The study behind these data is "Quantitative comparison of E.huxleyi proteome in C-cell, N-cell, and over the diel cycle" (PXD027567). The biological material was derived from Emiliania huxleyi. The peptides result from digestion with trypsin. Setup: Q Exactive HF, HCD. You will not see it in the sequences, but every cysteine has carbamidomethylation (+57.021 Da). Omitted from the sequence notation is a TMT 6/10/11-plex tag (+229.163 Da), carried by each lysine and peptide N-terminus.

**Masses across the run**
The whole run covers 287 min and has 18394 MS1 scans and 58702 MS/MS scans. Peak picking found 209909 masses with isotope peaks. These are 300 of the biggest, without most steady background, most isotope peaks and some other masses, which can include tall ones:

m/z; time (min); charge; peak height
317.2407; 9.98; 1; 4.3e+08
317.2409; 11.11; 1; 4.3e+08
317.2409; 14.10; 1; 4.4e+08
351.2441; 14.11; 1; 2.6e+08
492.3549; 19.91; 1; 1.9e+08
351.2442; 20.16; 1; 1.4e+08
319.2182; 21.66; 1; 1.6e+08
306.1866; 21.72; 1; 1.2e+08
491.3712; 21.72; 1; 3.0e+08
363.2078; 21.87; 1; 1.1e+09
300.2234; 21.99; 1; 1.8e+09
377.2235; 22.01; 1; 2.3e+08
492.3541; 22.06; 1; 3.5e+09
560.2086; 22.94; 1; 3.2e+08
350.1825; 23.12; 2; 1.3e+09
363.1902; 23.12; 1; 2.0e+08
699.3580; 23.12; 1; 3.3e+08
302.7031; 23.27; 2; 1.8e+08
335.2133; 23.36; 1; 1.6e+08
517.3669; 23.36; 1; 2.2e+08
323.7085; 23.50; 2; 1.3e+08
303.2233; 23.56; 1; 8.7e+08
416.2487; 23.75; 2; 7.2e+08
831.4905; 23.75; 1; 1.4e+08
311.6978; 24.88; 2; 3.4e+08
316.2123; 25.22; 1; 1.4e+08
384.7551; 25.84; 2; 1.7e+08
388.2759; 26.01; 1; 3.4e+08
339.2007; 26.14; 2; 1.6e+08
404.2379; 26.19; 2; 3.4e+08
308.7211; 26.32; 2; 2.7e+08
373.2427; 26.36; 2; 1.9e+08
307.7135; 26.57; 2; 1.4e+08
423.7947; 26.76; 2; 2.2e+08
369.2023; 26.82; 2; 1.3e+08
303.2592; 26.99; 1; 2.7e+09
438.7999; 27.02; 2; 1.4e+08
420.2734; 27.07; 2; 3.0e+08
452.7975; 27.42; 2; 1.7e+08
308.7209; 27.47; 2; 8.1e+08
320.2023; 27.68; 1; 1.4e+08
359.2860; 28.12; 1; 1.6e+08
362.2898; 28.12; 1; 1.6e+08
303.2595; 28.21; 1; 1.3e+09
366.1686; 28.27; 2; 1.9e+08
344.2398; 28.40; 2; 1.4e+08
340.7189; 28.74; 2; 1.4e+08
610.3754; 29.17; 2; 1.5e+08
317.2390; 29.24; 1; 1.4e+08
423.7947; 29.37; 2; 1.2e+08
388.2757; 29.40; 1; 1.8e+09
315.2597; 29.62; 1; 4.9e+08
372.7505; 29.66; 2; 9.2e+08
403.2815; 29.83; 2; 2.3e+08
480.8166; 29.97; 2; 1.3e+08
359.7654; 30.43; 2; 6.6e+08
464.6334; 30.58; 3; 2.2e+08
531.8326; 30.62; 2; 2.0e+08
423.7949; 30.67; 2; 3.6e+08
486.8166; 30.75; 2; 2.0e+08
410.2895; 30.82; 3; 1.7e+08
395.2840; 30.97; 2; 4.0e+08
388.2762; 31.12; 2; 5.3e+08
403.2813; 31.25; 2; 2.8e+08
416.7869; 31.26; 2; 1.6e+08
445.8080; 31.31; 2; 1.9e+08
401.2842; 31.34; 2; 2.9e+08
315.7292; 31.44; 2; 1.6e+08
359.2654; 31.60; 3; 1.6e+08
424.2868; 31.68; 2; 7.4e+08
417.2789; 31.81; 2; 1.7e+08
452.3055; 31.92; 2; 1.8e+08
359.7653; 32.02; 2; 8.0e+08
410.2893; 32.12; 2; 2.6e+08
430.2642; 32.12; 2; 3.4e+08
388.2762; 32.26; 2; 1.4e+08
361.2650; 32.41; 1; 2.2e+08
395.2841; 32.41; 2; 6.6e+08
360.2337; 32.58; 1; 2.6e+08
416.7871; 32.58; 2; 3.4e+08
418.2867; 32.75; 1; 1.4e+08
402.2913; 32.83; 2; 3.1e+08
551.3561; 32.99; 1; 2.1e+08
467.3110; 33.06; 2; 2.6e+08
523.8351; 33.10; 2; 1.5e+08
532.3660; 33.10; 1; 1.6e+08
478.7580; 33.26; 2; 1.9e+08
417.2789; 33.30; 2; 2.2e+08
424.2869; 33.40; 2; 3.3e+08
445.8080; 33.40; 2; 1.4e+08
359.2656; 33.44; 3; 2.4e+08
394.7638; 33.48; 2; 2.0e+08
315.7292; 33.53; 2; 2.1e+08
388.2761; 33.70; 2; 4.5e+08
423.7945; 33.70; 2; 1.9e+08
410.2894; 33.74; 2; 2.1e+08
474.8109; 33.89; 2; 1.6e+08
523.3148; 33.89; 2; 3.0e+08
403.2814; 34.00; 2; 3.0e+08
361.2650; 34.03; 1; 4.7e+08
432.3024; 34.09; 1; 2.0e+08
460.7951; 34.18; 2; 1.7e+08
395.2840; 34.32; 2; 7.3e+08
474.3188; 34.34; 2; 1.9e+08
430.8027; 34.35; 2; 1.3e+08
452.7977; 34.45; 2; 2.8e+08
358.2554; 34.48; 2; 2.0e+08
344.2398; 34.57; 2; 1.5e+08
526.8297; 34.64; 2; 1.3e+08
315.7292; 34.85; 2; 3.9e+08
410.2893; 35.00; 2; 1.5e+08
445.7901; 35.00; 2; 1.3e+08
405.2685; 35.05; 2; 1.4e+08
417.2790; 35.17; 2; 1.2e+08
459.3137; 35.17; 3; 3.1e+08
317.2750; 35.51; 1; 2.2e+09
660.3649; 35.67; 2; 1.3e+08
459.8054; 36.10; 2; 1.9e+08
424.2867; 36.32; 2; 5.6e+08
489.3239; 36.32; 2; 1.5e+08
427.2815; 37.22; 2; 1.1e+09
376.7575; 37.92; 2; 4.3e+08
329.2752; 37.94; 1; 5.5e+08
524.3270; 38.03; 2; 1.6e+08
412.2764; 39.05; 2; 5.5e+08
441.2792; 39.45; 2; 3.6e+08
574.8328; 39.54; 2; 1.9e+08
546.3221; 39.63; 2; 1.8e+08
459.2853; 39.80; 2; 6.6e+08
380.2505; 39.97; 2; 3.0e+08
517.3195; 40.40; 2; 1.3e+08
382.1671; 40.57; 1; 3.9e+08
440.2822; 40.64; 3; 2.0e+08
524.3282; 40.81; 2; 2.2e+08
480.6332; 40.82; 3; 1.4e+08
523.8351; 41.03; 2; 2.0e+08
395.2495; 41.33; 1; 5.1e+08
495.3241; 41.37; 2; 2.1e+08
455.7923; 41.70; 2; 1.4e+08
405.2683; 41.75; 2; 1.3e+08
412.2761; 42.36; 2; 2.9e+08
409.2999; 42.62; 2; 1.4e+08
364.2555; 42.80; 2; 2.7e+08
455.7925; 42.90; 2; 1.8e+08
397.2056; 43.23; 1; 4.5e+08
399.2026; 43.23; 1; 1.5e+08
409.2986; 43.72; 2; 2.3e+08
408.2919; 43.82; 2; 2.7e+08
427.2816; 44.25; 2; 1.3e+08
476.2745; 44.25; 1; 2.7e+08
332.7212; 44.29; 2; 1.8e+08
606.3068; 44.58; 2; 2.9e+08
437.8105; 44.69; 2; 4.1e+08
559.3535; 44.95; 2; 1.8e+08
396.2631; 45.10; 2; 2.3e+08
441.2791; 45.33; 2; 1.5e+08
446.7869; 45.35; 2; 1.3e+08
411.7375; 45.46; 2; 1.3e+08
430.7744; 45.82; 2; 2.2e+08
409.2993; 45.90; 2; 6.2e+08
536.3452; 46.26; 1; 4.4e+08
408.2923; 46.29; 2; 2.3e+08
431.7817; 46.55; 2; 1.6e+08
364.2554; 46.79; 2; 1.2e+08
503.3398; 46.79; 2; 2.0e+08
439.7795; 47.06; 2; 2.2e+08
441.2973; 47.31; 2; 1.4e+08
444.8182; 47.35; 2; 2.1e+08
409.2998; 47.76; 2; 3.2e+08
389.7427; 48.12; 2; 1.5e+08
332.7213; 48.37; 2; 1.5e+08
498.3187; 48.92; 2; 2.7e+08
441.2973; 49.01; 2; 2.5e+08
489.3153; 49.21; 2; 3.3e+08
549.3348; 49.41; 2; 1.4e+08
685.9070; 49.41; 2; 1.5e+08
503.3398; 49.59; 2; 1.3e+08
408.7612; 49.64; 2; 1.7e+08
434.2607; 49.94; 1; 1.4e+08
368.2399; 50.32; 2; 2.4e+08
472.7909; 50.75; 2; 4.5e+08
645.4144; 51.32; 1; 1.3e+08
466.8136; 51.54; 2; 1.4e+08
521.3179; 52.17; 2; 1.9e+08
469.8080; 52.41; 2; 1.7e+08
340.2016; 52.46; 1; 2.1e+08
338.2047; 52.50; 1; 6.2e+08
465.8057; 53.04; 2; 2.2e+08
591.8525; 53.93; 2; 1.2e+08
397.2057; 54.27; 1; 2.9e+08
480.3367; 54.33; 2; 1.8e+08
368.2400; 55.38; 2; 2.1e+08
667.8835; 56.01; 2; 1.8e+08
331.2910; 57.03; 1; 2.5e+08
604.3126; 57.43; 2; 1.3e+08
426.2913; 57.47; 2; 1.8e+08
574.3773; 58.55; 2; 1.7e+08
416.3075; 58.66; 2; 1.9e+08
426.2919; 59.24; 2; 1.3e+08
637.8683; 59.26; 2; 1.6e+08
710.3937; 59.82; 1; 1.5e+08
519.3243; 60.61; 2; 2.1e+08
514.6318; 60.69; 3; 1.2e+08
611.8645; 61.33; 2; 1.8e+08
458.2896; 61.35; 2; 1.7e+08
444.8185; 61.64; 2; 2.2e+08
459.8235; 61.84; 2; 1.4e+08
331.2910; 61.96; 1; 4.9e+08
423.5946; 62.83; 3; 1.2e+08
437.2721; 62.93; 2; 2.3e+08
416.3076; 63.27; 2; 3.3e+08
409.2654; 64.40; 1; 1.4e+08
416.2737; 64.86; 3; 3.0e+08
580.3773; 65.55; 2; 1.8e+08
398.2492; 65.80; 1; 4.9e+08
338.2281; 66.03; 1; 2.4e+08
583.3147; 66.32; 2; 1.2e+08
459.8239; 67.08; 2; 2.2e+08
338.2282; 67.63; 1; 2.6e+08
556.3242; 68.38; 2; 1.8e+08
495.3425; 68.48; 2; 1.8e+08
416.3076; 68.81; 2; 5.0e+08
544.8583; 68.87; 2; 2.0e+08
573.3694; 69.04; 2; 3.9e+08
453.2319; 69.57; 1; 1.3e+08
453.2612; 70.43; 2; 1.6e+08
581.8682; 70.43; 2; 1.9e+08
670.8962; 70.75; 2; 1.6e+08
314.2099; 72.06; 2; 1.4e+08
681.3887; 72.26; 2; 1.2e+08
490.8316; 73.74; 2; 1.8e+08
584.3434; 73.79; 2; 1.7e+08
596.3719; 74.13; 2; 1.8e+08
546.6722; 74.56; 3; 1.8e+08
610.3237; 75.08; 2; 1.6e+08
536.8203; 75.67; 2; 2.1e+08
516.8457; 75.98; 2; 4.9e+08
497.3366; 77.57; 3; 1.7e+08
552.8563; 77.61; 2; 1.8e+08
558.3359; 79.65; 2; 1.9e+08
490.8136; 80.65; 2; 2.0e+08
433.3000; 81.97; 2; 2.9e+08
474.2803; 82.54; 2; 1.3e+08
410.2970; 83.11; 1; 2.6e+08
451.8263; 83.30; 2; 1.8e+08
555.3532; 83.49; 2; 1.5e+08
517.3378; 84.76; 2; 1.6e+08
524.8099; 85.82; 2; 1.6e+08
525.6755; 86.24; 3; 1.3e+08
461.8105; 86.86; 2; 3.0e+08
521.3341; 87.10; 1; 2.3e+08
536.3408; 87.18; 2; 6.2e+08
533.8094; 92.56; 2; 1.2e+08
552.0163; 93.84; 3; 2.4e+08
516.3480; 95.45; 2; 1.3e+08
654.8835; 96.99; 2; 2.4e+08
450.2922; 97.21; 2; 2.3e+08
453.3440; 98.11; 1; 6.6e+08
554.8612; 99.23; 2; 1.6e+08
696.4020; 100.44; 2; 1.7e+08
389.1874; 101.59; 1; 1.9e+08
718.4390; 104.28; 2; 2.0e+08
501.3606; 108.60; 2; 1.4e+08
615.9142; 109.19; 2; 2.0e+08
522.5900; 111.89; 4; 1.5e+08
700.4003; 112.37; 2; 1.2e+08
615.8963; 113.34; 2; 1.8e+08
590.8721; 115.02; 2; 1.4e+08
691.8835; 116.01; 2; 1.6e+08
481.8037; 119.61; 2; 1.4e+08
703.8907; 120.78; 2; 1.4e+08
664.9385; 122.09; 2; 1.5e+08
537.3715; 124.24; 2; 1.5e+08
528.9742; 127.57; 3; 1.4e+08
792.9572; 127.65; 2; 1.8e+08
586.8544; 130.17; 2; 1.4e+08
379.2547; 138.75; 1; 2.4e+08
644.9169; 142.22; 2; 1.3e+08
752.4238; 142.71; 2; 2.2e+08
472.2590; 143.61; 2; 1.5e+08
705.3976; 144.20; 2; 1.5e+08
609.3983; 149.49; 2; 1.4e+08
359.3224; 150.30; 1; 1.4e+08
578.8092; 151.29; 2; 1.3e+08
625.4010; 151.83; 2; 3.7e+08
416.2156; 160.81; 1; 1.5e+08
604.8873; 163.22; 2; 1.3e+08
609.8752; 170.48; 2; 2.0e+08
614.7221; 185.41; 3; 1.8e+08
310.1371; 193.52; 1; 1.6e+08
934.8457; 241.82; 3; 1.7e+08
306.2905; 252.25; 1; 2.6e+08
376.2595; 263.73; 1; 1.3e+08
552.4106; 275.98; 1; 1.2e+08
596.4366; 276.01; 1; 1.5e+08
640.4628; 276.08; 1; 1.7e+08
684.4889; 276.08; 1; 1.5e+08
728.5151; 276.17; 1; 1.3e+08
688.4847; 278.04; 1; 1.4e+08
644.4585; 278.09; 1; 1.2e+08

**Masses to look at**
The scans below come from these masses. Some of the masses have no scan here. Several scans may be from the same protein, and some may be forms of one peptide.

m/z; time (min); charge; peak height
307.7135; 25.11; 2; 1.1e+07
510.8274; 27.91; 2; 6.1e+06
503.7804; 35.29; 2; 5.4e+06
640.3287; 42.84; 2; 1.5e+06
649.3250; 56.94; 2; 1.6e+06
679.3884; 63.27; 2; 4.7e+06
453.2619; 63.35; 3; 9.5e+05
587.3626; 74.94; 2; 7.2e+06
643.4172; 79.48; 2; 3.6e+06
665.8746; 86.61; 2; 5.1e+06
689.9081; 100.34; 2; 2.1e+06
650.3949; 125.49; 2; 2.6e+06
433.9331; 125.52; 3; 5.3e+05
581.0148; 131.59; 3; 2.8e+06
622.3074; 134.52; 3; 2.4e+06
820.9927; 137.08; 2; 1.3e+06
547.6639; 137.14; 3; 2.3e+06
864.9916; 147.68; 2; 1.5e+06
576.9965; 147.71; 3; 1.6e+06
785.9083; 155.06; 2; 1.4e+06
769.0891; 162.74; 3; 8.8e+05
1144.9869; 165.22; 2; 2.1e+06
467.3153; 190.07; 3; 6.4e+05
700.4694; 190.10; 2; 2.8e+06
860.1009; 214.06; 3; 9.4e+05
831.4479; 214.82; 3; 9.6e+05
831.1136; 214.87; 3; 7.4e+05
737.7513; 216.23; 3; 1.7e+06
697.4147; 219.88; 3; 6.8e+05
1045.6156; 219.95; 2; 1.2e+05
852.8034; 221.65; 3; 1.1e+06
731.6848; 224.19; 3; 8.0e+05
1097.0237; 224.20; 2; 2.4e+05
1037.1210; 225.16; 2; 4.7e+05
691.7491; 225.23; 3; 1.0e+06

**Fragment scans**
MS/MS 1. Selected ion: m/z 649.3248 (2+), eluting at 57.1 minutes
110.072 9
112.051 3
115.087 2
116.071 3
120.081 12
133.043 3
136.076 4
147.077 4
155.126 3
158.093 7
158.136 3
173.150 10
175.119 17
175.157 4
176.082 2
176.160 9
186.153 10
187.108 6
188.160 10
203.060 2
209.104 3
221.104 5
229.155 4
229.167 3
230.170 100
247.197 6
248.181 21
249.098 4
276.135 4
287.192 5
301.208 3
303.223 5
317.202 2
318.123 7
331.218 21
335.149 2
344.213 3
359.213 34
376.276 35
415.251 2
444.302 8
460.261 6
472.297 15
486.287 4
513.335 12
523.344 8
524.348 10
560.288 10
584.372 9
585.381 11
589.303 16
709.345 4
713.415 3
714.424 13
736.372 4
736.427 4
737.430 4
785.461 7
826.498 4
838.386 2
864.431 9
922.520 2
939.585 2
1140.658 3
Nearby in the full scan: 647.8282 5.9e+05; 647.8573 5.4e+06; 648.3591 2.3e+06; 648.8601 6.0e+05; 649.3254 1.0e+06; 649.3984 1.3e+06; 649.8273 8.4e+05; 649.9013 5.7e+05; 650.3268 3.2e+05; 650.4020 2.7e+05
Ions assigned:
175.119  y1 +R
335.149  y2 +C
709.345  y5 +FQV
838.386  y6 +E
331.218  b1 +T
460.261  b2 +E
589.303  b3 +E
736.372  b4 +F
864.431  b5 +Q
158.093  y1-NH3
318.123  y2-NH3
303.223  a1
120.081  F immonium
133.043  C(cam) immonium
230.170  whole tag
Leading candidate: TEEFQVCR
Probability correct: 99%

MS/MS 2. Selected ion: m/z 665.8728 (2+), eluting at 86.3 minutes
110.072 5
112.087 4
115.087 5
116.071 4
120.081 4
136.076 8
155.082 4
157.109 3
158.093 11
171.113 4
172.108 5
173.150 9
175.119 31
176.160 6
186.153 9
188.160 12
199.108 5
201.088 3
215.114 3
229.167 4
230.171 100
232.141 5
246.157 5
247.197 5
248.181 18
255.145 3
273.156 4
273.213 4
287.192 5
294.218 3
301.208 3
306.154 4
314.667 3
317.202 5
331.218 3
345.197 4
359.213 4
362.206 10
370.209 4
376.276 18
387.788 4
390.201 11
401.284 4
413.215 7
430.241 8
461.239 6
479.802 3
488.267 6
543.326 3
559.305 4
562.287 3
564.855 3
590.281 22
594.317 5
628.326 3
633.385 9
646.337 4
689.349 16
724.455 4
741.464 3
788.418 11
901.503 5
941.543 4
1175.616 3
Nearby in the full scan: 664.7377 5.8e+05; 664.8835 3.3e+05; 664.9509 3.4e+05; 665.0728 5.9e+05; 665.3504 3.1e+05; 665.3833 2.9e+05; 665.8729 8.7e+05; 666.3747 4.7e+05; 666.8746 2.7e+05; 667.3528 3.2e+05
Ions assigned:
175.119  y1 +R
232.141  y2 +G
430.241  y4 +PT
543.326  y5 +L
741.464  y7 +VV
941.543  y9 +AE
390.201  b1 +C
461.239  b2 +A
590.281  b3 +E
689.349  b4 +V
788.418  b5 +V
901.503  b6 +L
157.109  y1-H2O
158.093  y1-NH3
215.114  y2-NH3
413.215  y4-NH3
362.206  a1
562.287  a3
112.087  R-NH3 immonium
230.171  whole tag
Leading candidate: CAEVVLPTGR
Probability correct: 99%

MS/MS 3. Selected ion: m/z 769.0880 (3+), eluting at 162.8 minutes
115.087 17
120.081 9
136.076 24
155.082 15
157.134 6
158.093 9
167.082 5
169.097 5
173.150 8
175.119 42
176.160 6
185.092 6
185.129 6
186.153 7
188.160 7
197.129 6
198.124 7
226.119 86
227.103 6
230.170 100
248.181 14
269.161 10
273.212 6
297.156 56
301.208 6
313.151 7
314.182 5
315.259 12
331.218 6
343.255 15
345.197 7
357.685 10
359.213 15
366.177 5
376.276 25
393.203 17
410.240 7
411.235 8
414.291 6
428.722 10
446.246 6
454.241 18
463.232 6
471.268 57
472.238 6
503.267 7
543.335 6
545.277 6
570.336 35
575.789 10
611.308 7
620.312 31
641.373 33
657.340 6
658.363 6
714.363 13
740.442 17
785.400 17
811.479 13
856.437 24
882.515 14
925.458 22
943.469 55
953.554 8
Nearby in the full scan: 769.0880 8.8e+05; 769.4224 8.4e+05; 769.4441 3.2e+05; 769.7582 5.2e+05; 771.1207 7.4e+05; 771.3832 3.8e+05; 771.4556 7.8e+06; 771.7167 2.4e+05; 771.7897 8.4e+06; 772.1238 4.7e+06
Ions assigned:
175.119  y1 +R
471.268  y5
570.336  y6 +V
641.373  y7 +A
740.442  y8 +V
811.479  y9 +A
882.515  y10 +A
953.554  y11 +A
359.213  b1 +E
446.246  b2 +S
503.267  b3 +G
657.340  b5 +PG
714.363  b6 +G
785.400  b7 +A
856.437  b8 +A
943.469  b9 +S
158.093  y1-NH3
454.241  y5-NH3
925.458  b9-H2O
331.218  a1
226.119  internal PGA
297.156  internal PQA
313.151  internal SPQ
410.240  internal PQAL
230.170  whole tag
Leading candidate: ESGPGGAASPQALAAAVAVPGAAR
Probability correct: 99%

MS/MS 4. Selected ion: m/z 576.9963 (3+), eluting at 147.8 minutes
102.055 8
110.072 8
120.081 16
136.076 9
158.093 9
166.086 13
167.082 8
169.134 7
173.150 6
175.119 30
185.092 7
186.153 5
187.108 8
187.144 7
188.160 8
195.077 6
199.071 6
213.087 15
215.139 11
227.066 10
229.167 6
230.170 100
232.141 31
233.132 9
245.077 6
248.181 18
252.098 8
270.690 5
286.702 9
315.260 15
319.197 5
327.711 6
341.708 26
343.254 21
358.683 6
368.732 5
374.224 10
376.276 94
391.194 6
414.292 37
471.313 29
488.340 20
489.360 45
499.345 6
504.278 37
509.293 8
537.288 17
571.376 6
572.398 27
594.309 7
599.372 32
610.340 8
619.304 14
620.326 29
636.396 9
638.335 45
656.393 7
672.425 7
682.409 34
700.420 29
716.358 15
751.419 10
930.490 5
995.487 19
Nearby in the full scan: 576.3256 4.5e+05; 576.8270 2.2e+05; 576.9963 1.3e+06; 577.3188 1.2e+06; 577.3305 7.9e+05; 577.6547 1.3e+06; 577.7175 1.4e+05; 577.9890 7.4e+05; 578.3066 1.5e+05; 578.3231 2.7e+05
Ions assigned:
175.119  y1 +R
391.194  y3 +SE
504.278  y4 +L
619.304  y5 +D
716.358  y6 +P
358.683  y6(2+)
930.490  y8 +LT
343.254  b1 +L
414.292  b2 +A
471.313  b3 +G
599.372  b4 +Q
700.420  b5 +T
158.093  y1-NH3
682.409  b5-H2O
315.260  a1
571.376  a4
672.425  a5
102.055  E immonium
230.170  whole tag
Leading candidate: LAGQTVLTPDLSER
Probability correct: 99%
Apparently also in the isolation window: GSYTIEDVM[Oxidation]IK/3 at m/z 577.32, with b2 374.224, y1 376.276, y2 489.360, b3 537.288, y3 636.396, b4 638.335, b5 751.419, b7 995.487

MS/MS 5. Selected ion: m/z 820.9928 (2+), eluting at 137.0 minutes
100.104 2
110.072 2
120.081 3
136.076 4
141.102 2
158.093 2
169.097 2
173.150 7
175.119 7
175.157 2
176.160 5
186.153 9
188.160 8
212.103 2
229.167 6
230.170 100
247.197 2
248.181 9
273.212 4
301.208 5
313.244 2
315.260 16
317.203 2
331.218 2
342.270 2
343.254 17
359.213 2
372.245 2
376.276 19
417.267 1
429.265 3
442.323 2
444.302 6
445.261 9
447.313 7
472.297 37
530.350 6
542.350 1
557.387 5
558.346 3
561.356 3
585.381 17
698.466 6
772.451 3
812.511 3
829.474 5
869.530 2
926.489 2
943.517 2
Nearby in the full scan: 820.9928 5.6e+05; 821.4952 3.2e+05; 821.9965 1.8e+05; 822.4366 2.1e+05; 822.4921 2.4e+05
Ions assigned:
376.276  y1 +K
447.313  y2 +A
561.356  y3 +N
772.451  y5 +PN
829.474  y6 +G
943.517  y7 +N
343.254  b1 +I
472.297  b2 +E
585.381  b3 +L
698.466  b4 +L
812.511  b5 +N
869.530  b6 +G
926.489  y7-NH3
315.260  a1
444.302  a2
557.387  a3
212.103  internal PN
230.170  whole tag
Leading candidate: IELLNGPNNAK
Probability correct: 99%

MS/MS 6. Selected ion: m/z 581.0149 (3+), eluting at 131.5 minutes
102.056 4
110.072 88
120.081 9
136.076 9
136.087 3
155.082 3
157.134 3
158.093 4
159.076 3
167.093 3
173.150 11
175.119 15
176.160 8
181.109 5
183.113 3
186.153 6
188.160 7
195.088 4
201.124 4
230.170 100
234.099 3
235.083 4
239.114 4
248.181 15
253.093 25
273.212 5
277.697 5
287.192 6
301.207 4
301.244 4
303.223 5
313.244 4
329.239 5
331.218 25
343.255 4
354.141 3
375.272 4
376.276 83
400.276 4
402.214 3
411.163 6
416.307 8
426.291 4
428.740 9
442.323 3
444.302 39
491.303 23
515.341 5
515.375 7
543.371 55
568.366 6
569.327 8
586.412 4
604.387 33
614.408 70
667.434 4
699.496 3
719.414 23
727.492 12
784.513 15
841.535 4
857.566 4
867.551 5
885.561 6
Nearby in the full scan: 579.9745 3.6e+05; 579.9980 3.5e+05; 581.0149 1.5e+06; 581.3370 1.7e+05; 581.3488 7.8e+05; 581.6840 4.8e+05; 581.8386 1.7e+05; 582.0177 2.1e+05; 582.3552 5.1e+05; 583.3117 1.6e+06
Ions assigned:
376.276  y1 +K
491.303  y2 +D
604.387  y3 +L
719.414  y4 +D
428.740  y5(2+) +H
331.218  b1 +T
444.302  b2 +L
543.371  b3 +V
614.408  b4 +A
727.492  b5 +I
784.513  b6 +G
885.561  b7 +T
569.327  b9(2+) +HD
426.291  b2-H2O
867.551  b7-H2O
303.223  a1
416.307  a2
515.375  a3
586.412  a4
699.496  a5
857.566  a7
159.076  internal GT
239.114  internal TH
253.093  internal HD
354.141  internal THD
411.163  internal GTHD
110.072  H immonium
230.170  whole tag
Leading candidate: TLVAIGTHDLDK
Probability correct: 99%

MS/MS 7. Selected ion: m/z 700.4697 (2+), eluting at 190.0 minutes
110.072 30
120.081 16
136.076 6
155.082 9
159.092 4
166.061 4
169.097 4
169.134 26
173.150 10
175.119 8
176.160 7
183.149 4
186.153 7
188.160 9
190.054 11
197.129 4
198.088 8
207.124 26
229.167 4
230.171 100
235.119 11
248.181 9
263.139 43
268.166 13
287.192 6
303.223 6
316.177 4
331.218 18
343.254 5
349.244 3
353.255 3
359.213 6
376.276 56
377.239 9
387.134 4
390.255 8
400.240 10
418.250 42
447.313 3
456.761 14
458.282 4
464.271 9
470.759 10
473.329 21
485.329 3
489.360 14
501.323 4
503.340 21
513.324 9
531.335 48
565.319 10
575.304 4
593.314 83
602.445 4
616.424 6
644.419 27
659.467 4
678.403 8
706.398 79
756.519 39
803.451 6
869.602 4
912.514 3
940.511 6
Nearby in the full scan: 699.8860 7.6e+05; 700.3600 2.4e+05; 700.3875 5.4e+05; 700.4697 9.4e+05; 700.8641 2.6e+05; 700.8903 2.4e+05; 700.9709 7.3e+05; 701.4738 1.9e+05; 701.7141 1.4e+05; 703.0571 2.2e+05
Ions assigned:
376.276  y1 +K
489.360  y2 +L
602.445  y3 +L
659.467  y4 +G
756.519  y5 +P
869.602  y6 +L
331.218  b1 +T
418.250  b2 +S
531.335  b3 +L
644.419  b4 +L
400.240  b2-H2O
513.324  b3-H2O
303.223  a1
390.255  a2
503.340  a3
616.424  a4
268.166  internal LPG
230.171  whole tag
Leading candidate: TSLLPGLLK
Probability correct: 99%

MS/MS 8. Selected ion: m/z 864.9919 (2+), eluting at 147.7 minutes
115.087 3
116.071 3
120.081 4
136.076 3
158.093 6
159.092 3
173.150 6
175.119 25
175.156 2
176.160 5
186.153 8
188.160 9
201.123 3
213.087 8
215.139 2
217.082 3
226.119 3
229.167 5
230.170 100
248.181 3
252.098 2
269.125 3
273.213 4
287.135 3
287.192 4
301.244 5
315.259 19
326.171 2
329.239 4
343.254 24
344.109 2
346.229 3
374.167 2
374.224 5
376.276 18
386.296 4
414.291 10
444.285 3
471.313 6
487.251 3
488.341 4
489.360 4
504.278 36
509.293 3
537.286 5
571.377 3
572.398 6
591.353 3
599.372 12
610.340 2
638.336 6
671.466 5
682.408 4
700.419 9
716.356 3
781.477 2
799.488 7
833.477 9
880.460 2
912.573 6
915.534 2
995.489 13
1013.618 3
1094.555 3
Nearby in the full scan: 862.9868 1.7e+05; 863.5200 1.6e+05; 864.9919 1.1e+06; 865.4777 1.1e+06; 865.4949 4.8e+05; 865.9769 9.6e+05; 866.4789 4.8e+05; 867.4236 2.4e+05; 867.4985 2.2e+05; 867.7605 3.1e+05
Same neutral mass as scan 4, in a different charge state and at about the same time. Shared peaks include that scan's b1, b2, b3, b4, b5, y1, y4 and y6.
Ions assigned:
175.119  y1 +R
504.278  y4 +LSE
716.356  y6 +PD
343.254  b1 +L
414.291  b2 +A
471.313  b3 +G
599.372  b4 +Q
700.419  b5 +T
799.488  b6 +V
912.573  b7 +L
1013.618  b8 +T
158.093  y1-NH3
287.135  y2-NH3
374.167  y3-NH3
487.251  y4-NH3
682.408  b5-H2O
781.477  b6-H2O
315.259  a1
386.296  a2
571.377  a4
326.171  internal PDL
230.170  whole tag
Leading candidate: LAGQTVLTPDLSER
Probability correct: 99%
Apparently also in the isolation window: GSYTIEDVM[Oxidation]IK/2 at m/z 865.48, with b2 374.224, y1 376.276, y2 489.360, b3 537.286, b4 638.336, b6 880.460, b7 995.489, b8 1094.555

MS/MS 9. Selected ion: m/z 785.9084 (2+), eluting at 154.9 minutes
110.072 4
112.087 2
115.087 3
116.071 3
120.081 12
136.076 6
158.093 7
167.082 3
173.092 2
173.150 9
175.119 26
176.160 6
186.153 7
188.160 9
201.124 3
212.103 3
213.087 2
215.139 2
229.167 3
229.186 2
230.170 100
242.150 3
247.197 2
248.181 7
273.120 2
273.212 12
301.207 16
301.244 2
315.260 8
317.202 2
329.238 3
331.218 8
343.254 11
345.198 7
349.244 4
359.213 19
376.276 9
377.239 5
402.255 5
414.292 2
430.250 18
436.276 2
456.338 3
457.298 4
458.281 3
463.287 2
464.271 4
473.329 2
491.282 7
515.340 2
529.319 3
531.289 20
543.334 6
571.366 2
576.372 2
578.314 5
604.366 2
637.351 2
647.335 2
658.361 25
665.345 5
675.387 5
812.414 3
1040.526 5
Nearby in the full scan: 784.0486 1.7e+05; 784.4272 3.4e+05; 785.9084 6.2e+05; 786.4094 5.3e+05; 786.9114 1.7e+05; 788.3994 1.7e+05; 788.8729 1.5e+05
Ions assigned:
175.119  y1 +R
531.289  y4 +LQD
301.207  b1 +A
464.271  b2 +Y
578.314  b3 +N
665.345  b4 +S
812.414  b5 +F
1040.526  b7 +LD
158.093  y1-NH3
273.120  y2-NH3
647.335  b4-H2O
273.212  a1
436.276  a2
637.351  a4
112.087  R-NH3 immonium
120.081  F immonium
136.076  Y immonium
230.170  whole tag
Leading candidate: AYNSFLDLQDR
Probability correct: 99%

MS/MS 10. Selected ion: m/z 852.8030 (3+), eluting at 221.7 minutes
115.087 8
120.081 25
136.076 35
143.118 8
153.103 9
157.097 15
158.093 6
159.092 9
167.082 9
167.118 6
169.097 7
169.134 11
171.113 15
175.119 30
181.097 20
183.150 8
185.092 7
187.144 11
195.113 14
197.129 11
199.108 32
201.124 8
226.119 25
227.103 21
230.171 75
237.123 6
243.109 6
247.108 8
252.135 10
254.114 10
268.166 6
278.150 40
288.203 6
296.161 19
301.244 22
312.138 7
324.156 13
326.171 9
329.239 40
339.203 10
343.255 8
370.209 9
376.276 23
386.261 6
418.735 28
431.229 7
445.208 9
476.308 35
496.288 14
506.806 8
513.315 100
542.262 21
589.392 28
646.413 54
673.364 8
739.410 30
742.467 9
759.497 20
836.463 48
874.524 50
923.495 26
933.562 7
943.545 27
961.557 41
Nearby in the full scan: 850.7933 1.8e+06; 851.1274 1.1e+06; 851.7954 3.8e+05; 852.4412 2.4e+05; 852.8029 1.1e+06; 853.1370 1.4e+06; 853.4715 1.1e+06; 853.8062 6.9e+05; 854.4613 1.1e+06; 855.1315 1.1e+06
Ions assigned:
175.119  y1 +R
288.203  y2 +L
513.315  y4 +PQ
739.410  y6 +PE
370.209  y6(2+)
836.463  y7 +P
418.735  y7(2+)
923.495  y8 +S
329.239  b1 +V
476.308  b2 +F
589.392  b3 +L
646.413  b4 +G
759.497  b5 +L
874.524  b6 +D
961.557  b7 +S
158.093  y1-NH3
496.288  y4-NH3
943.545  b7-H2O
301.244  a1
933.562  a7
143.118  internal LG-CO
157.097  internal SP-CO
167.082  internal SP-H2O
167.118  internal PP-CO
171.113  internal LG
181.097  internal PT-H2O
185.092  internal SP
195.113  internal PP
199.108  internal PT
201.124  internal LS
226.119  internal PQ
227.103  internal PE
278.150  internal PPT-H2O
296.161  internal PPT
324.156  internal PPE
339.203  internal PQL
120.081  F immonium
136.076  Y immonium
230.171  whole tag
Leading candidate: VFLGLDSPPTYTLSPPEPQLR
Probability correct: 99%

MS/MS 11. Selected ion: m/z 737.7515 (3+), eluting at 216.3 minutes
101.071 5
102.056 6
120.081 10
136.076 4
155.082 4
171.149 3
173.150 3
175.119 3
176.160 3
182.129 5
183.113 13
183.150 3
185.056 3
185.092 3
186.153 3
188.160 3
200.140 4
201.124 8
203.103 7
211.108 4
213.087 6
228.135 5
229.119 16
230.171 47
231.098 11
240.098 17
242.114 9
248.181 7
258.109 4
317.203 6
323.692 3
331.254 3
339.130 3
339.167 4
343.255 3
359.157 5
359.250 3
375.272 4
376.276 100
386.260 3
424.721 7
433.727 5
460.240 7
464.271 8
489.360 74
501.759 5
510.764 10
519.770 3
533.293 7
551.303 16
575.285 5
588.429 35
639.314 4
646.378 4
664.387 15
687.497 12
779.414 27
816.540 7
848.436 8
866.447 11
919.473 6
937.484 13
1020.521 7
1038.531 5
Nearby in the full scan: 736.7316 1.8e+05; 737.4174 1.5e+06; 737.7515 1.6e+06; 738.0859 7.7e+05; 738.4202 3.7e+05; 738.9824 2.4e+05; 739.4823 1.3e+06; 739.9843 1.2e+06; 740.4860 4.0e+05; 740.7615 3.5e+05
Ions assigned:
376.276  y1 +K
489.360  y2 +L
588.429  y3 +V
687.497  y4 +V
816.540  y5 +E
317.203  b1 +S
464.271  b2 +F
551.303  b3 +S
664.387  b4 +L
779.414  b5 +D
866.447  b6 +S
937.484  b7 +A
1038.531  b8 +T
359.250  y1-NH3
533.293  b3-H2O
646.378  b4-H2O
848.436  b6-H2O
919.473  b7-H2O
1020.521  b8-H2O
183.113  internal SL-H2O
200.140  internal QV-CO
201.124  internal SL
203.103  internal TE-CO
213.087  internal TE-H2O
228.135  internal QV
229.119  internal LD
231.098  internal TE
240.098  internal EQ-H2O
258.109  internal EQ
359.157  internal TEQ
101.071  Q immonium
102.056  E immonium
120.081  F immonium
230.171  whole tag
Leading candidate: SFSLDSATEQVEVVLK selected as M+1
Probability correct: 99%

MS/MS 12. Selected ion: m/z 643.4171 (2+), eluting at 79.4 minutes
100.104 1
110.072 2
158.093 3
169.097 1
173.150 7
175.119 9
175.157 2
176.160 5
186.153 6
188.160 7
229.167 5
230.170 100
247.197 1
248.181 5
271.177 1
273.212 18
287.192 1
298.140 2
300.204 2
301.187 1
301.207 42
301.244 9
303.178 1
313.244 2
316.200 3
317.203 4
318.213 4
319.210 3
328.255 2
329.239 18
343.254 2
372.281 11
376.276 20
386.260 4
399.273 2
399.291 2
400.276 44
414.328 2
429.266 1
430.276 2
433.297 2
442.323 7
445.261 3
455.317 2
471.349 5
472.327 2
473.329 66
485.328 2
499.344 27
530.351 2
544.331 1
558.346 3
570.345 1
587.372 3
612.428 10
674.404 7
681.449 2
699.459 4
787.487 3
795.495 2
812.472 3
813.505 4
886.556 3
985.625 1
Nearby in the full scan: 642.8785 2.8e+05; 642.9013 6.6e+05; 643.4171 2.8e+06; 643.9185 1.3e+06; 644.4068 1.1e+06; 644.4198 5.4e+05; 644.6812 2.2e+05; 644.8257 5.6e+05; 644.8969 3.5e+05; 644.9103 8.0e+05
Ions assigned:
376.276  y1 +K
473.329  y2 +P
587.372  y3 +N
674.404  y4 +S
787.487  y5 +I
886.556  y6 +V
985.625  y7 +V
301.207  b1 +A
400.276  b2 +V
499.344  b3 +V
612.428  b4 +I
699.459  b5 +S
813.505  b6 +N
455.317  y2-H2O
570.345  y3-NH3
681.449  b5-H2O
795.495  b6-H2O
273.212  a1
372.281  a2
471.349  a3
230.170  whole tag
Leading candidate: AVVISNPK
Probability correct: 99%

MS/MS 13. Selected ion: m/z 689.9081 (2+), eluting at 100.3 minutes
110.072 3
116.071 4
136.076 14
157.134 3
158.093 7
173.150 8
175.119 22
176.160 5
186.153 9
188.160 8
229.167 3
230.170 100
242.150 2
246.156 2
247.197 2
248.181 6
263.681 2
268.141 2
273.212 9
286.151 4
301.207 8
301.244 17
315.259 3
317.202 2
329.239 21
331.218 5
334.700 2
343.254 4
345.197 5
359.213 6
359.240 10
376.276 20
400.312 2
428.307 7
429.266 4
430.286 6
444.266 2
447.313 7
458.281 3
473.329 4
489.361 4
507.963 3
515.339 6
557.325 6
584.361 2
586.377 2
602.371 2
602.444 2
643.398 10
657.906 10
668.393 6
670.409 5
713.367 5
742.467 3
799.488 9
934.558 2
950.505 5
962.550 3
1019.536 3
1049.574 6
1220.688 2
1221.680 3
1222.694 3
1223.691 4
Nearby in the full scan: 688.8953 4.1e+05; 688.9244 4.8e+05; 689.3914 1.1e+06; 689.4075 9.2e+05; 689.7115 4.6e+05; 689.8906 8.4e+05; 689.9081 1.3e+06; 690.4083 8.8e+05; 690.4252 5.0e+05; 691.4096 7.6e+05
Ions assigned:
175.119  y1 +R
950.505  y9
1049.574  y10 +V
329.239  b1 +V
428.307  b2 +V
515.339  b3 +S
586.377  b4 +A
643.398  b5 +G
742.467  b6 +V
799.488  b7 +G
962.550  b8 +Y
158.093  y1-NH3
286.151  y2-NH3
301.244  a1
400.312  a2
934.558  a8
136.076  Y immonium
230.170  whole tag
Leading candidate: VVSAGVGYIQR selected as M+1
Probability correct: 99%

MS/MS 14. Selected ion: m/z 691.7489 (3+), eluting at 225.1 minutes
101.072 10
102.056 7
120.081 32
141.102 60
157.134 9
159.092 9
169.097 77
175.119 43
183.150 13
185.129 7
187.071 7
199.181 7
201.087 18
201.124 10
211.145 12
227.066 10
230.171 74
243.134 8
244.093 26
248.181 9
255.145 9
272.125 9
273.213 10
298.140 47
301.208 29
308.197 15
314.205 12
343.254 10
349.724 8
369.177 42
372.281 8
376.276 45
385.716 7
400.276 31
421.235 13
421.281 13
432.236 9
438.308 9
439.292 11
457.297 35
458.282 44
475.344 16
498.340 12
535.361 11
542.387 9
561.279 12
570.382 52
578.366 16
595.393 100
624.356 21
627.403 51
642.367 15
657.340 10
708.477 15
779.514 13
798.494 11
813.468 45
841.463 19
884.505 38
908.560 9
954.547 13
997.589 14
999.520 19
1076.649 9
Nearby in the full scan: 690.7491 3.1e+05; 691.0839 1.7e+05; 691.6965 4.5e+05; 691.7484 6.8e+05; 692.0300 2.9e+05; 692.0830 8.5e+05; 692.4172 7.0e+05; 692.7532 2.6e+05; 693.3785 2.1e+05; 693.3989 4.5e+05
Ions assigned:
175.119  y1 +R
498.340  y4 +PLL
595.393  y5 +P
708.477  y6 +I
779.514  y7 +A
908.560  y8 +E
1076.649  y10 +PA
301.208  b1 +A
400.276  b2 +V
457.297  b3 +G
570.382  b4 +L
627.403  b5 +G
813.468  b7 +AD
884.505  b8 +A
997.589  b9 +L
578.366  y5-NH3
273.213  a1
372.281  a2
542.387  a4
244.093  internal GAD
272.125  internal AEA
298.140  internal PAE
308.197  internal IPP
369.177  internal PAEA
421.281  internal IPPL
102.056  E immonium
230.171  whole tag
Leading candidate: AVGLGADALPAEAIPPLLR
Probability correct: 99%

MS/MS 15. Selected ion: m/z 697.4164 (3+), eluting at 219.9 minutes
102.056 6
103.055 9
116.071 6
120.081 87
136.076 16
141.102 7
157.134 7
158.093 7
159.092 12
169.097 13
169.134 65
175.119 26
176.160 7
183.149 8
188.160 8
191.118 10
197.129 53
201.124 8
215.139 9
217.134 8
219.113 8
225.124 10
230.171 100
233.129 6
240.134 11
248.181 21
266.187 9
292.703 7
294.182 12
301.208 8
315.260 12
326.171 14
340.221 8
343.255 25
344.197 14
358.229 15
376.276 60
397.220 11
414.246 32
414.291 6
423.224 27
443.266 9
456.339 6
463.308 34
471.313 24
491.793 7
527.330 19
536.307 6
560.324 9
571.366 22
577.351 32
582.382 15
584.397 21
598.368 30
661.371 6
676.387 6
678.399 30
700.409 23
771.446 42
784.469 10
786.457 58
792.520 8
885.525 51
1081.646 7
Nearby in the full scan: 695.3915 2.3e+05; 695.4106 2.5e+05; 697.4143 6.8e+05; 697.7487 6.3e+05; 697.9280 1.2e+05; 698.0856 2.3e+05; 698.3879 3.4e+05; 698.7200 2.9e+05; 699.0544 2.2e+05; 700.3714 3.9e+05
Ions assigned:
376.276  y1 +K
463.308  y2 +S
577.351  y3 +N
678.399  y4 +T
358.229  b1 +Q
471.313  b2 +L
584.397  b3 +L
786.457  b5 +SD
885.525  b6 +V
1081.646  b8 +PV
560.324  y3-NH3
661.371  y4-NH3
344.197  internal PVF
443.266  internal VPVF
120.081  F immonium
230.171  whole tag
Leading candidate: QLLSDVPVFAITNSK
Probability correct: 99%

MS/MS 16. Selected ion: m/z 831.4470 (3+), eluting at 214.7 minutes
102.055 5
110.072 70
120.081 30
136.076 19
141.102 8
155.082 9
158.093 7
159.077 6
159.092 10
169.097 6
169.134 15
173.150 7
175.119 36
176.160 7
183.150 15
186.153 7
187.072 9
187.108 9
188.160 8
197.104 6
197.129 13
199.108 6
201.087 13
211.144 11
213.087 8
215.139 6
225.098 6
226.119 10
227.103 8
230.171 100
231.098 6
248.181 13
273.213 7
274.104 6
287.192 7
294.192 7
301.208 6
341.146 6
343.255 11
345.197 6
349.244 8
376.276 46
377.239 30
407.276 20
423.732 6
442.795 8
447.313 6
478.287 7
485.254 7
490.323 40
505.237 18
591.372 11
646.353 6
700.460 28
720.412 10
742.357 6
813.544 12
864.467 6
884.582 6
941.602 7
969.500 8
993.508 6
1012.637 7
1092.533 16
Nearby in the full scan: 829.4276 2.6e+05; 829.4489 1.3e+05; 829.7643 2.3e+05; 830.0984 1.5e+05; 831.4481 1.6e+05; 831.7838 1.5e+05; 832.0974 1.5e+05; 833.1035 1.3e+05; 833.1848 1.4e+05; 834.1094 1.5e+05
Ions assigned:
175.119  y1 +R
505.237  y4 +SQD
1092.533  y9
377.239  b1 +F
490.323  b2 +L
700.460  b4 +PI
813.544  b5 +L
884.582  b6 +A
941.602  b7 +G
1012.637  b8 +A
158.093  y1-NH3
349.244  a1
110.072  H immonium
120.081  F immonium
136.076  Y immonium
230.171  whole tag
Leading candidate: FLPILAGASHYPVLYDSQDR selected as M+1
Probability correct: 99%

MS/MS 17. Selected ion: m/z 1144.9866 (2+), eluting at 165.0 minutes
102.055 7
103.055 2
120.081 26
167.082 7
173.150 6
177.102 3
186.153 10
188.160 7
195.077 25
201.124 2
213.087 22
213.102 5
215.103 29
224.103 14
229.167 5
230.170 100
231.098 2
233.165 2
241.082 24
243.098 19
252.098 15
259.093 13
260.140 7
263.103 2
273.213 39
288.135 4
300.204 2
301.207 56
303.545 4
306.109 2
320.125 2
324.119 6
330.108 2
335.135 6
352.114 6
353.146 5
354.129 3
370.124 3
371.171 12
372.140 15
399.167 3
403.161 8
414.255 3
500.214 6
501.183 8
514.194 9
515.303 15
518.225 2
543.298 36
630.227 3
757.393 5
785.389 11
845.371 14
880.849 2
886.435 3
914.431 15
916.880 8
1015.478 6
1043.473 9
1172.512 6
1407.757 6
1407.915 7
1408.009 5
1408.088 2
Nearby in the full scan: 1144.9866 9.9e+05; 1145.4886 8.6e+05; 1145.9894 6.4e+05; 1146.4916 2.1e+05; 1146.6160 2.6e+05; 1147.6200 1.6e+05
Ions assigned: nothing assigned
Leading candidate: no confident match

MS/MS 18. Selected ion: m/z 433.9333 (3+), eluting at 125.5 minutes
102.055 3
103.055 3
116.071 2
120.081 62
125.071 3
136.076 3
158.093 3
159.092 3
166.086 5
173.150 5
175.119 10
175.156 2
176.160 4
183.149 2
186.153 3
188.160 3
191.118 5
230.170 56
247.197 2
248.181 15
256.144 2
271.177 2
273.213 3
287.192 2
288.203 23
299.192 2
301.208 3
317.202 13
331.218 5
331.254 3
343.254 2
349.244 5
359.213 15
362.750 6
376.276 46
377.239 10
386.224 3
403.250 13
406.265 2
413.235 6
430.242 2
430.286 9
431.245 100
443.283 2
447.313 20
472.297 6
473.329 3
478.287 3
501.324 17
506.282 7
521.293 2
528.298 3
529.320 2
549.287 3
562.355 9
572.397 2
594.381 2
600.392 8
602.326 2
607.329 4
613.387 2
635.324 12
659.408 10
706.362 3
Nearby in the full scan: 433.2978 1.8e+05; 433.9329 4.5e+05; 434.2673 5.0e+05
Ions assigned:
376.276  y1 +K
562.355  y2 +W
659.408  y3 +P
317.202  b1 +S
431.245  b2 +N
528.298  b3 +P
413.235  b2-H2O
403.250  a2
159.092  W immonium
230.170  whole tag
Leading candidate: SNPLPWK
Probability correct: 98%

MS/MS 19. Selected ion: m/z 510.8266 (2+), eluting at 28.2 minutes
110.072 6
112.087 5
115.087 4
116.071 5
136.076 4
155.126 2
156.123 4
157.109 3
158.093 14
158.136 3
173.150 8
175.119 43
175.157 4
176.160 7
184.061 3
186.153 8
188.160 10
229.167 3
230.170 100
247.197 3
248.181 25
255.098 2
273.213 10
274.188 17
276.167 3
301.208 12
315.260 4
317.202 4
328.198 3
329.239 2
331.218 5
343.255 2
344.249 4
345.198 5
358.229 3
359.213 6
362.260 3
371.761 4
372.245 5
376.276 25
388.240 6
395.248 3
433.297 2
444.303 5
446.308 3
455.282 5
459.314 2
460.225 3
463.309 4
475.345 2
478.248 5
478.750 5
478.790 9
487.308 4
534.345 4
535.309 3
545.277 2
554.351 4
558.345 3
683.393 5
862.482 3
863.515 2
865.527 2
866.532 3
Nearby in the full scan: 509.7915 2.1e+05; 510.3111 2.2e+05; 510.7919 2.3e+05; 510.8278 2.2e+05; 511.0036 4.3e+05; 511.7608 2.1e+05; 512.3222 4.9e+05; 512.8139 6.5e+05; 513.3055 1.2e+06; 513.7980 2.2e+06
Ions assigned: nothing assigned
Leading candidate: unassigned

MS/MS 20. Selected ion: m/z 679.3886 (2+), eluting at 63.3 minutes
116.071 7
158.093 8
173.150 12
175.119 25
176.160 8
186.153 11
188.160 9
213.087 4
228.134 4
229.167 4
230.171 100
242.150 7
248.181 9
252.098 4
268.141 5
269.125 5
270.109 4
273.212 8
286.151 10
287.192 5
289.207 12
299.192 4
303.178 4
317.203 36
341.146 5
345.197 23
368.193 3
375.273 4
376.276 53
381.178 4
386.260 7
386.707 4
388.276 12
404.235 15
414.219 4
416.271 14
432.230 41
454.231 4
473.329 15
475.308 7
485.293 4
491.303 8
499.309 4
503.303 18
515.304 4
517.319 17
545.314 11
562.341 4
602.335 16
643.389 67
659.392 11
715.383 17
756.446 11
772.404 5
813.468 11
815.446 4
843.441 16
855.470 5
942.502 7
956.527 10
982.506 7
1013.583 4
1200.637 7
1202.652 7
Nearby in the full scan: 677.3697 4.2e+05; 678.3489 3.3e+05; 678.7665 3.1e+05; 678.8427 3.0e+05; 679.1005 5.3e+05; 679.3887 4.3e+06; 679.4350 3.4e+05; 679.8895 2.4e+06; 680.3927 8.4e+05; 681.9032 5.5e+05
Ions assigned:
175.119  y1 +R
303.178  y2 +Q
643.389  y6
855.470  y8 +PD
942.502  y9 +S
317.203  b1 +S
416.271  b2 +V
503.303  b3 +S
715.383  b5 +PD
772.404  b6 +G
843.441  b7 +A
956.527  b8 +L
158.093  y1-NH3
286.151  y2-NH3
485.293  b3-H2O
289.207  a1
388.276  a2
475.308  a3
815.446  a7
242.150  internal GAL
270.109  internal PDG
341.146  internal PDGA
454.231  internal PDGAL
230.171  whole tag
Leading candidate: SVSPDGALVQR
Probability correct: 99%

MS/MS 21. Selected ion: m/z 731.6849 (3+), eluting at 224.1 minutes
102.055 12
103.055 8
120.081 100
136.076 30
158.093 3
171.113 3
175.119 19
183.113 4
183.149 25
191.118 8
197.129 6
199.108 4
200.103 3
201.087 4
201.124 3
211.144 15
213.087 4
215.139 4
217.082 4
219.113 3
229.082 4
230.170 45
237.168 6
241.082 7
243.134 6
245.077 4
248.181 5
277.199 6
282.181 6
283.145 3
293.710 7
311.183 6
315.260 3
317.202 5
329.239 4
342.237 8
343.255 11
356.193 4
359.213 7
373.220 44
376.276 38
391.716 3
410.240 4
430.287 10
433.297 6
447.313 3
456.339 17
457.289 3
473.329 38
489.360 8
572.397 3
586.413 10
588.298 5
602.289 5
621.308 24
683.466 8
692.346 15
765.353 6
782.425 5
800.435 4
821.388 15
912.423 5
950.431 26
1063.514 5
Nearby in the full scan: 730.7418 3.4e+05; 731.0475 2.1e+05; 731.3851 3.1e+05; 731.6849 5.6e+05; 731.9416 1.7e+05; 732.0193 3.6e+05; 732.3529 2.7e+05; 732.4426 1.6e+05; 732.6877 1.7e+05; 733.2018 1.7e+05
Ions assigned:
175.119  y1 +R
373.220  y3 +PT
602.289  y5 +ND
765.353  y6 +Y
912.423  y7 +F
359.213  b1 +E
621.308  b3 +FD
692.346  b4 +A
821.388  b5 +E
950.431  b6 +E
1063.514  b7 +L
158.093  y1-NH3
356.193  y3-NH3
171.113  internal PT-CO
191.118  internal FA-CO
199.108  internal PT
201.087  internal AE
213.087  internal DP
215.139  internal EL-CO
219.113  internal FA
243.134  internal EL
102.055  E immonium
120.081  F immonium
136.076  Y immonium
230.170  whole tag
Leading candidate: EFDAEELFAFYNDPTR
Probability correct: 99%

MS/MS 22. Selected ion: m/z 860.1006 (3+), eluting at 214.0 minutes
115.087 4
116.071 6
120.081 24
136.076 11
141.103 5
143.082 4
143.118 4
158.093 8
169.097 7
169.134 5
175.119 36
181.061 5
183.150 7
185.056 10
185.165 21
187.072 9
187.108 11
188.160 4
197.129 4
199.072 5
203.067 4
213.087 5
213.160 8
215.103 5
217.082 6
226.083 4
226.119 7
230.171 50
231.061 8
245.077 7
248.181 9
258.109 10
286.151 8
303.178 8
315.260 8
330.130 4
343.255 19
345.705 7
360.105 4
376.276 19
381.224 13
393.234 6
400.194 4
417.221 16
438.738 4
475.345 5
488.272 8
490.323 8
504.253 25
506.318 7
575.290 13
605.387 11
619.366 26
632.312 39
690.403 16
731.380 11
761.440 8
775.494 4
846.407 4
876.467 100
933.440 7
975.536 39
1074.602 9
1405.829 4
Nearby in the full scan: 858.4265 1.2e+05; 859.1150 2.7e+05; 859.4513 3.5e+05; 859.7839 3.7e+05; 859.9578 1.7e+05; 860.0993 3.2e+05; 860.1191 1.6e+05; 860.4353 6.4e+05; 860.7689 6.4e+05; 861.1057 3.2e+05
Ions assigned:
175.119  y1 +R
303.178  y2 +Q
417.221  y3 +N
504.253  y4 +S
575.290  y5 +A
632.312  y6 +G
731.380  y7 +V
846.407  y8 +D
933.440  y9 +S
343.255  b1 +L
490.323  b2 +F
619.366  b3 +E
690.403  b4 +A
761.440  b5 +A
876.467  b6 +D
975.536  b7 +V
1074.602  b8 +V
158.093  y1-NH3
286.151  y2-NH3
400.194  y3-NH3
315.260  a1
115.087  internal AA-CO
143.082  internal AA
185.056  internal SD-H2O
185.165  internal VL-CO
187.072  internal AD
187.108  internal DV-CO
199.072  internal ES-H2O
203.067  internal SD
213.160  internal VL
215.103  internal DV
217.082  internal ES
231.061  internal DD
245.077  internal DE
258.109  internal AAD
330.130  internal VDD
360.105  internal DDE
120.081  F immonium
230.171  whole tag
Leading candidate: LFEAADVVLVDDESDVGASNQR
Probability correct: 99%

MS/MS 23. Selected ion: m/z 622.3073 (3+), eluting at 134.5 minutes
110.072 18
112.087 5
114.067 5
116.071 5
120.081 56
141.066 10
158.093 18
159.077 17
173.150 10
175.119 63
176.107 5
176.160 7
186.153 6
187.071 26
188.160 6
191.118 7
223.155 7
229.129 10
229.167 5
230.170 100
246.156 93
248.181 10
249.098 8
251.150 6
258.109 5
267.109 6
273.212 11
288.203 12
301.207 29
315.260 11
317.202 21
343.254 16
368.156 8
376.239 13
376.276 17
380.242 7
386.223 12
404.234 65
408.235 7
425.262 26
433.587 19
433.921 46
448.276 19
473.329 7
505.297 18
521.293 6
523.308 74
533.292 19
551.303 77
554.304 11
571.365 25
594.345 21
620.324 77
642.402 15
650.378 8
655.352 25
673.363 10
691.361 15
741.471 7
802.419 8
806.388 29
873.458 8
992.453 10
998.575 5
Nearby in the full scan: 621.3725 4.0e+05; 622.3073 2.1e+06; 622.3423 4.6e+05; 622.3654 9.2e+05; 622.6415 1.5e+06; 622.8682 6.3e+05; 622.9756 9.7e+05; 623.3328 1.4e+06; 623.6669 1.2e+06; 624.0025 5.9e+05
Ions assigned:
175.119  y1 +R
288.203  y2 +I
425.262  y3 +H
554.304  y4 +E
655.352  y5 +T
802.419  y6 +F
873.458  y7 +A
301.207  b1 +A
448.276  b2 +F
505.297  b3 +G
620.324  b4 +D
691.361  b5 +A
806.388  b6 +D
992.453  b8 +AD
158.093  y1-NH3
408.235  y3-NH3
273.212  a1
258.109  internal ADA
368.156  internal TEH
110.072  H immonium
112.087  R-NH3 immonium
120.081  F immonium
230.170  whole tag
Leading candidate: AFGDADADAFTEHIR
Probability correct: 99%

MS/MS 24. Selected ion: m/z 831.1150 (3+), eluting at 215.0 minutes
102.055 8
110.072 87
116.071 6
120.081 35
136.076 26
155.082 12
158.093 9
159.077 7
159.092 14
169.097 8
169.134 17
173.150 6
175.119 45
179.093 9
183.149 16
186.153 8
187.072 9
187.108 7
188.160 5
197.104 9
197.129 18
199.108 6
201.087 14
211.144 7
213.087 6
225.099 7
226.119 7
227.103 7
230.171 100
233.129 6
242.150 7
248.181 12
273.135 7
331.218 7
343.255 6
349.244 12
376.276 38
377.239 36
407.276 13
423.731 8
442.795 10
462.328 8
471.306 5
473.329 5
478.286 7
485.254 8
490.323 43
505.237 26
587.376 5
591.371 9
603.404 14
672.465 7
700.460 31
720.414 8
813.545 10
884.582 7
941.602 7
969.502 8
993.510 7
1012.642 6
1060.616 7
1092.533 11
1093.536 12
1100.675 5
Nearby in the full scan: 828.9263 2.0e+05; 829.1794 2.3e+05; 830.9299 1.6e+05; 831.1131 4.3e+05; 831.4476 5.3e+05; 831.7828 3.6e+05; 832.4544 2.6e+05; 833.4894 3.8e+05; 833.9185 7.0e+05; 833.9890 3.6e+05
Ions assigned:
175.119  y1 +R
505.237  y4 +SQD
1092.533  y9
377.239  b1 +F
490.323  b2 +L
587.376  b3 +P
700.460  b4 +I
813.545  b5 +L
884.582  b6 +A
941.602  b7 +G
1012.642  b8 +A
158.093  y1-NH3
349.244  a1
462.328  a2
672.465  a4
159.077  internal AS
169.134  internal PV-CO
183.149  internal LP-CO
197.104  internal SH-CO
197.129  internal PV
211.144  internal LP
225.099  internal SH
242.150  internal LAG
110.072  H immonium
120.081  F immonium
136.076  Y immonium
230.171  whole tag
1093.536  y9 isotope
Leading candidate: FLPILAGASHYPVLYDSQDR
Probability correct: 99%

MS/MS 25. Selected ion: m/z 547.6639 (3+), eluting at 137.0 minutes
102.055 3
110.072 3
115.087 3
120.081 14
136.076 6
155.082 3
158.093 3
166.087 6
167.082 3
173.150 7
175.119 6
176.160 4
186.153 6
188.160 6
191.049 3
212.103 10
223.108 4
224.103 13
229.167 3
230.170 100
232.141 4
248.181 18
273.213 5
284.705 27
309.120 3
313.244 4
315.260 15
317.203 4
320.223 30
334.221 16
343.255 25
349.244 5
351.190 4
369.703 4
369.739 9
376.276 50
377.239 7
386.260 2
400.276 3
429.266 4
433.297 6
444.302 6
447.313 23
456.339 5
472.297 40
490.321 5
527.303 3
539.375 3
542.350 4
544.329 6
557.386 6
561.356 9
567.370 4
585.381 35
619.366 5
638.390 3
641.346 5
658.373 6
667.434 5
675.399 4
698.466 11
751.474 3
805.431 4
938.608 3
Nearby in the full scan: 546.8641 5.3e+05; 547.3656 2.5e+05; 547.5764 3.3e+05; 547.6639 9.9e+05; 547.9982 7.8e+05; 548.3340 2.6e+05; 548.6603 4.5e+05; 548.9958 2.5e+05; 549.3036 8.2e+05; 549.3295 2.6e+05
Same neutral mass as scan 5, at another charge and at about the same time. Shared peaks include scan 5's b1, b2, b3, b4, y1, y2 and y3.
Ions assigned:
376.276  y1 +K
447.313  y2 +A
561.356  y3 +N
675.399  y4 +N
343.255  b1 +I
472.297  b2 +E
585.381  b3 +L
698.466  b4 +L
544.329  y3-NH3
658.373  y4-NH3
567.370  b3-H2O
315.260  a1
444.302  a2
557.386  a3
102.055  E immonium
230.170  whole tag
Leading candidate: IELLNGPNNAK
Probability correct: 99%

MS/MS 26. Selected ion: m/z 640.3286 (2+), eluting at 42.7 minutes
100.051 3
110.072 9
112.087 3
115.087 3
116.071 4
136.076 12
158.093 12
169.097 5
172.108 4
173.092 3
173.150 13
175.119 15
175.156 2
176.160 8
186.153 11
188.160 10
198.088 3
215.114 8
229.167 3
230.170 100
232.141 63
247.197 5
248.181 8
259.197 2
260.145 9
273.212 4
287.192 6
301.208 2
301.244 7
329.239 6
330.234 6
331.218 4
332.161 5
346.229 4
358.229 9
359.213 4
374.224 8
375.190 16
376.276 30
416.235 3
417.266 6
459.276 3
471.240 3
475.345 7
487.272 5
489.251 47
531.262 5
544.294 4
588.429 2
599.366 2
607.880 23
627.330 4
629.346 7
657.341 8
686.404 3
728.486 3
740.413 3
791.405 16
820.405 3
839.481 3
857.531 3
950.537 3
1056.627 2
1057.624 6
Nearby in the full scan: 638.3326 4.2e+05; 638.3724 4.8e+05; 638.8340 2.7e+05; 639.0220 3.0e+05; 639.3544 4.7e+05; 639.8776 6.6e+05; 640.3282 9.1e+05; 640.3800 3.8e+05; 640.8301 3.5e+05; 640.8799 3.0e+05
Ions assigned:
175.119  y1 +R
232.141  y2 +G
791.405  y7
287.192  b1 +G
374.224  b2 +S
489.251  b3 +D
657.341  b5 +PA
820.405  b6 +Y
158.093  y1-NH3
215.114  y2-NH3
471.240  b3-H2O
259.197  a1
346.229  a2
629.346  a5
332.161  internal PAY
112.087  R-NH3 immonium
136.076  Y immonium
230.170  whole tag
Leading candidate: GSDPAYLDGR
Probability correct: 99%

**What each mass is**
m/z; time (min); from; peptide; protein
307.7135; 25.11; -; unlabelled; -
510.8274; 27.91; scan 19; unlabelled; -
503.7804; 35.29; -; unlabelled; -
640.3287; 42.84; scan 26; GSDPAYLDGR; phenylalanine--tRNA ligase (R1F562)
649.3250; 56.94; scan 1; TEEFQVCR; phenylalanine--tRNA ligase (R1F562)
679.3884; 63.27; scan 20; SVSPDGALVQR; Uncharacterized protein (A0A7S3TDX0)
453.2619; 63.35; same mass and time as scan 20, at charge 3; SVSPDGALVQR; Uncharacterized protein (A0A7S3TDX0)
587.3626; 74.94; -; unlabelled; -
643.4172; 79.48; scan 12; AVVISNPK; phenylalanine--tRNA ligase (R1F562)
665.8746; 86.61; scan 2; CAEVVLPTGR; phenylalanine--tRNA ligase (R1F562)
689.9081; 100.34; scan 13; VVSAGVGYIQR selected as M+1; phenylalanine--tRNA ligase (R1F562)
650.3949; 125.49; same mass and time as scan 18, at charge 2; SNPLPWK; phenylalanine--tRNA ligase (R1F562)
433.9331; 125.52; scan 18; SNPLPWK; phenylalanine--tRNA ligase (R1F562)
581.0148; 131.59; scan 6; TLVAIGTHDLDK; phenylalanine--tRNA ligase (R1F562)
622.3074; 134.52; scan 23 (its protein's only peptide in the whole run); AFGDADADAFTEHIR; Uncharacterized protein (R1ERN3) (rests on one peptide)
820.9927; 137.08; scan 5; IELLNGPNNAK; Uncharacterized protein (A0A7S3TDX0)
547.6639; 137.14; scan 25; IELLNGPNNAK; Uncharacterized protein (A0A7S3TDX0)
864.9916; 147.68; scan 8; LAGQTVLTPDLSER; phenylalanine--tRNA ligase (R1F562)
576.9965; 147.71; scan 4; LAGQTVLTPDLSER; phenylalanine--tRNA ligase (R1F562)
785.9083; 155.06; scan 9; AYNSFLDLQDR; phenylalanine--tRNA ligase (R1F562)
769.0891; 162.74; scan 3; ESGPGGAASPQALAAAVAVPGAAR; Uncharacterized protein (A0A7S3TDX0)
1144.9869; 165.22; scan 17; unlabelled; -
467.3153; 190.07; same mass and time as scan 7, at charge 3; TSLLPGLLK; phenylalanine--tRNA ligase (R1F562)
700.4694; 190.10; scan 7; TSLLPGLLK; phenylalanine--tRNA ligase (R1F562)
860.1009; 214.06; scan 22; LFEAADVVLVDDESDVGASNQR; phenylalanine--tRNA ligase (R1F562)
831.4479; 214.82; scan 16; FLPILAGASHYPVLYDSQDR selected as M+1; phenylalanine--tRNA ligase (R1F562)
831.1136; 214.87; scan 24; FLPILAGASHYPVLYDSQDR; phenylalanine--tRNA ligase (R1F562)
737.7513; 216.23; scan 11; SFSLDSATEQVEVVLK selected as M+1; Uncharacterized protein (A0A7S3TDX0)
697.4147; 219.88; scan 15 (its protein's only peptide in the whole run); QLLSDVPVFAITNSK; Uncharacterized protein (R1DXH1) (rests on one peptide)
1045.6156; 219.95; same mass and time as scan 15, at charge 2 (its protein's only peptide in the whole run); QLLSDVPVFAITNSK; Uncharacterized protein (R1DXH1) (rests on one peptide)
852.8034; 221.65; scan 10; VFLGLDSPPTYTLSPPEPQLR; phenylalanine--tRNA ligase (R1F562)
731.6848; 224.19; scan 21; EFDAEELFAFYNDPTR; phenylalanine--tRNA ligase (R1F562)
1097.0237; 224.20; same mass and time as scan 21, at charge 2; EFDAEELFAFYNDPTR; phenylalanine--tRNA ligase (R1F562)
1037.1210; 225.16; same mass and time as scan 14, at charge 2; AVGLGADALPAEAIPPLLR; phenylalanine--tRNA ligase (R1F562)
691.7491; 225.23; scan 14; AVGLGADALPAEAIPPLLR; phenylalanine--tRNA ligase (R1F562)

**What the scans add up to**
- Scans 1, 2, 4, 6, 7, 8, 9, 10, 12, 13, 14, 16, 18, 21, 22, 24 and 26: 15 peptides of phenylalanine--tRNA ligase (EHUX00137_LOCUS46952, R1F562). These scans cover residues 83-103, 131-141, 151-162, 187-202, 209-228, 299-342, 447-471, 478-506 and 546-565 of its 598 residues.
- Scans 3, 5, 11, 20 and 25: 4 peptides of Uncharacterized protein (EHUX00137_LOCUS36828, A0A7S3TDX0). These scans cover residues 76-86, 204-219, 229-239 and 285-308 of its 320 residues.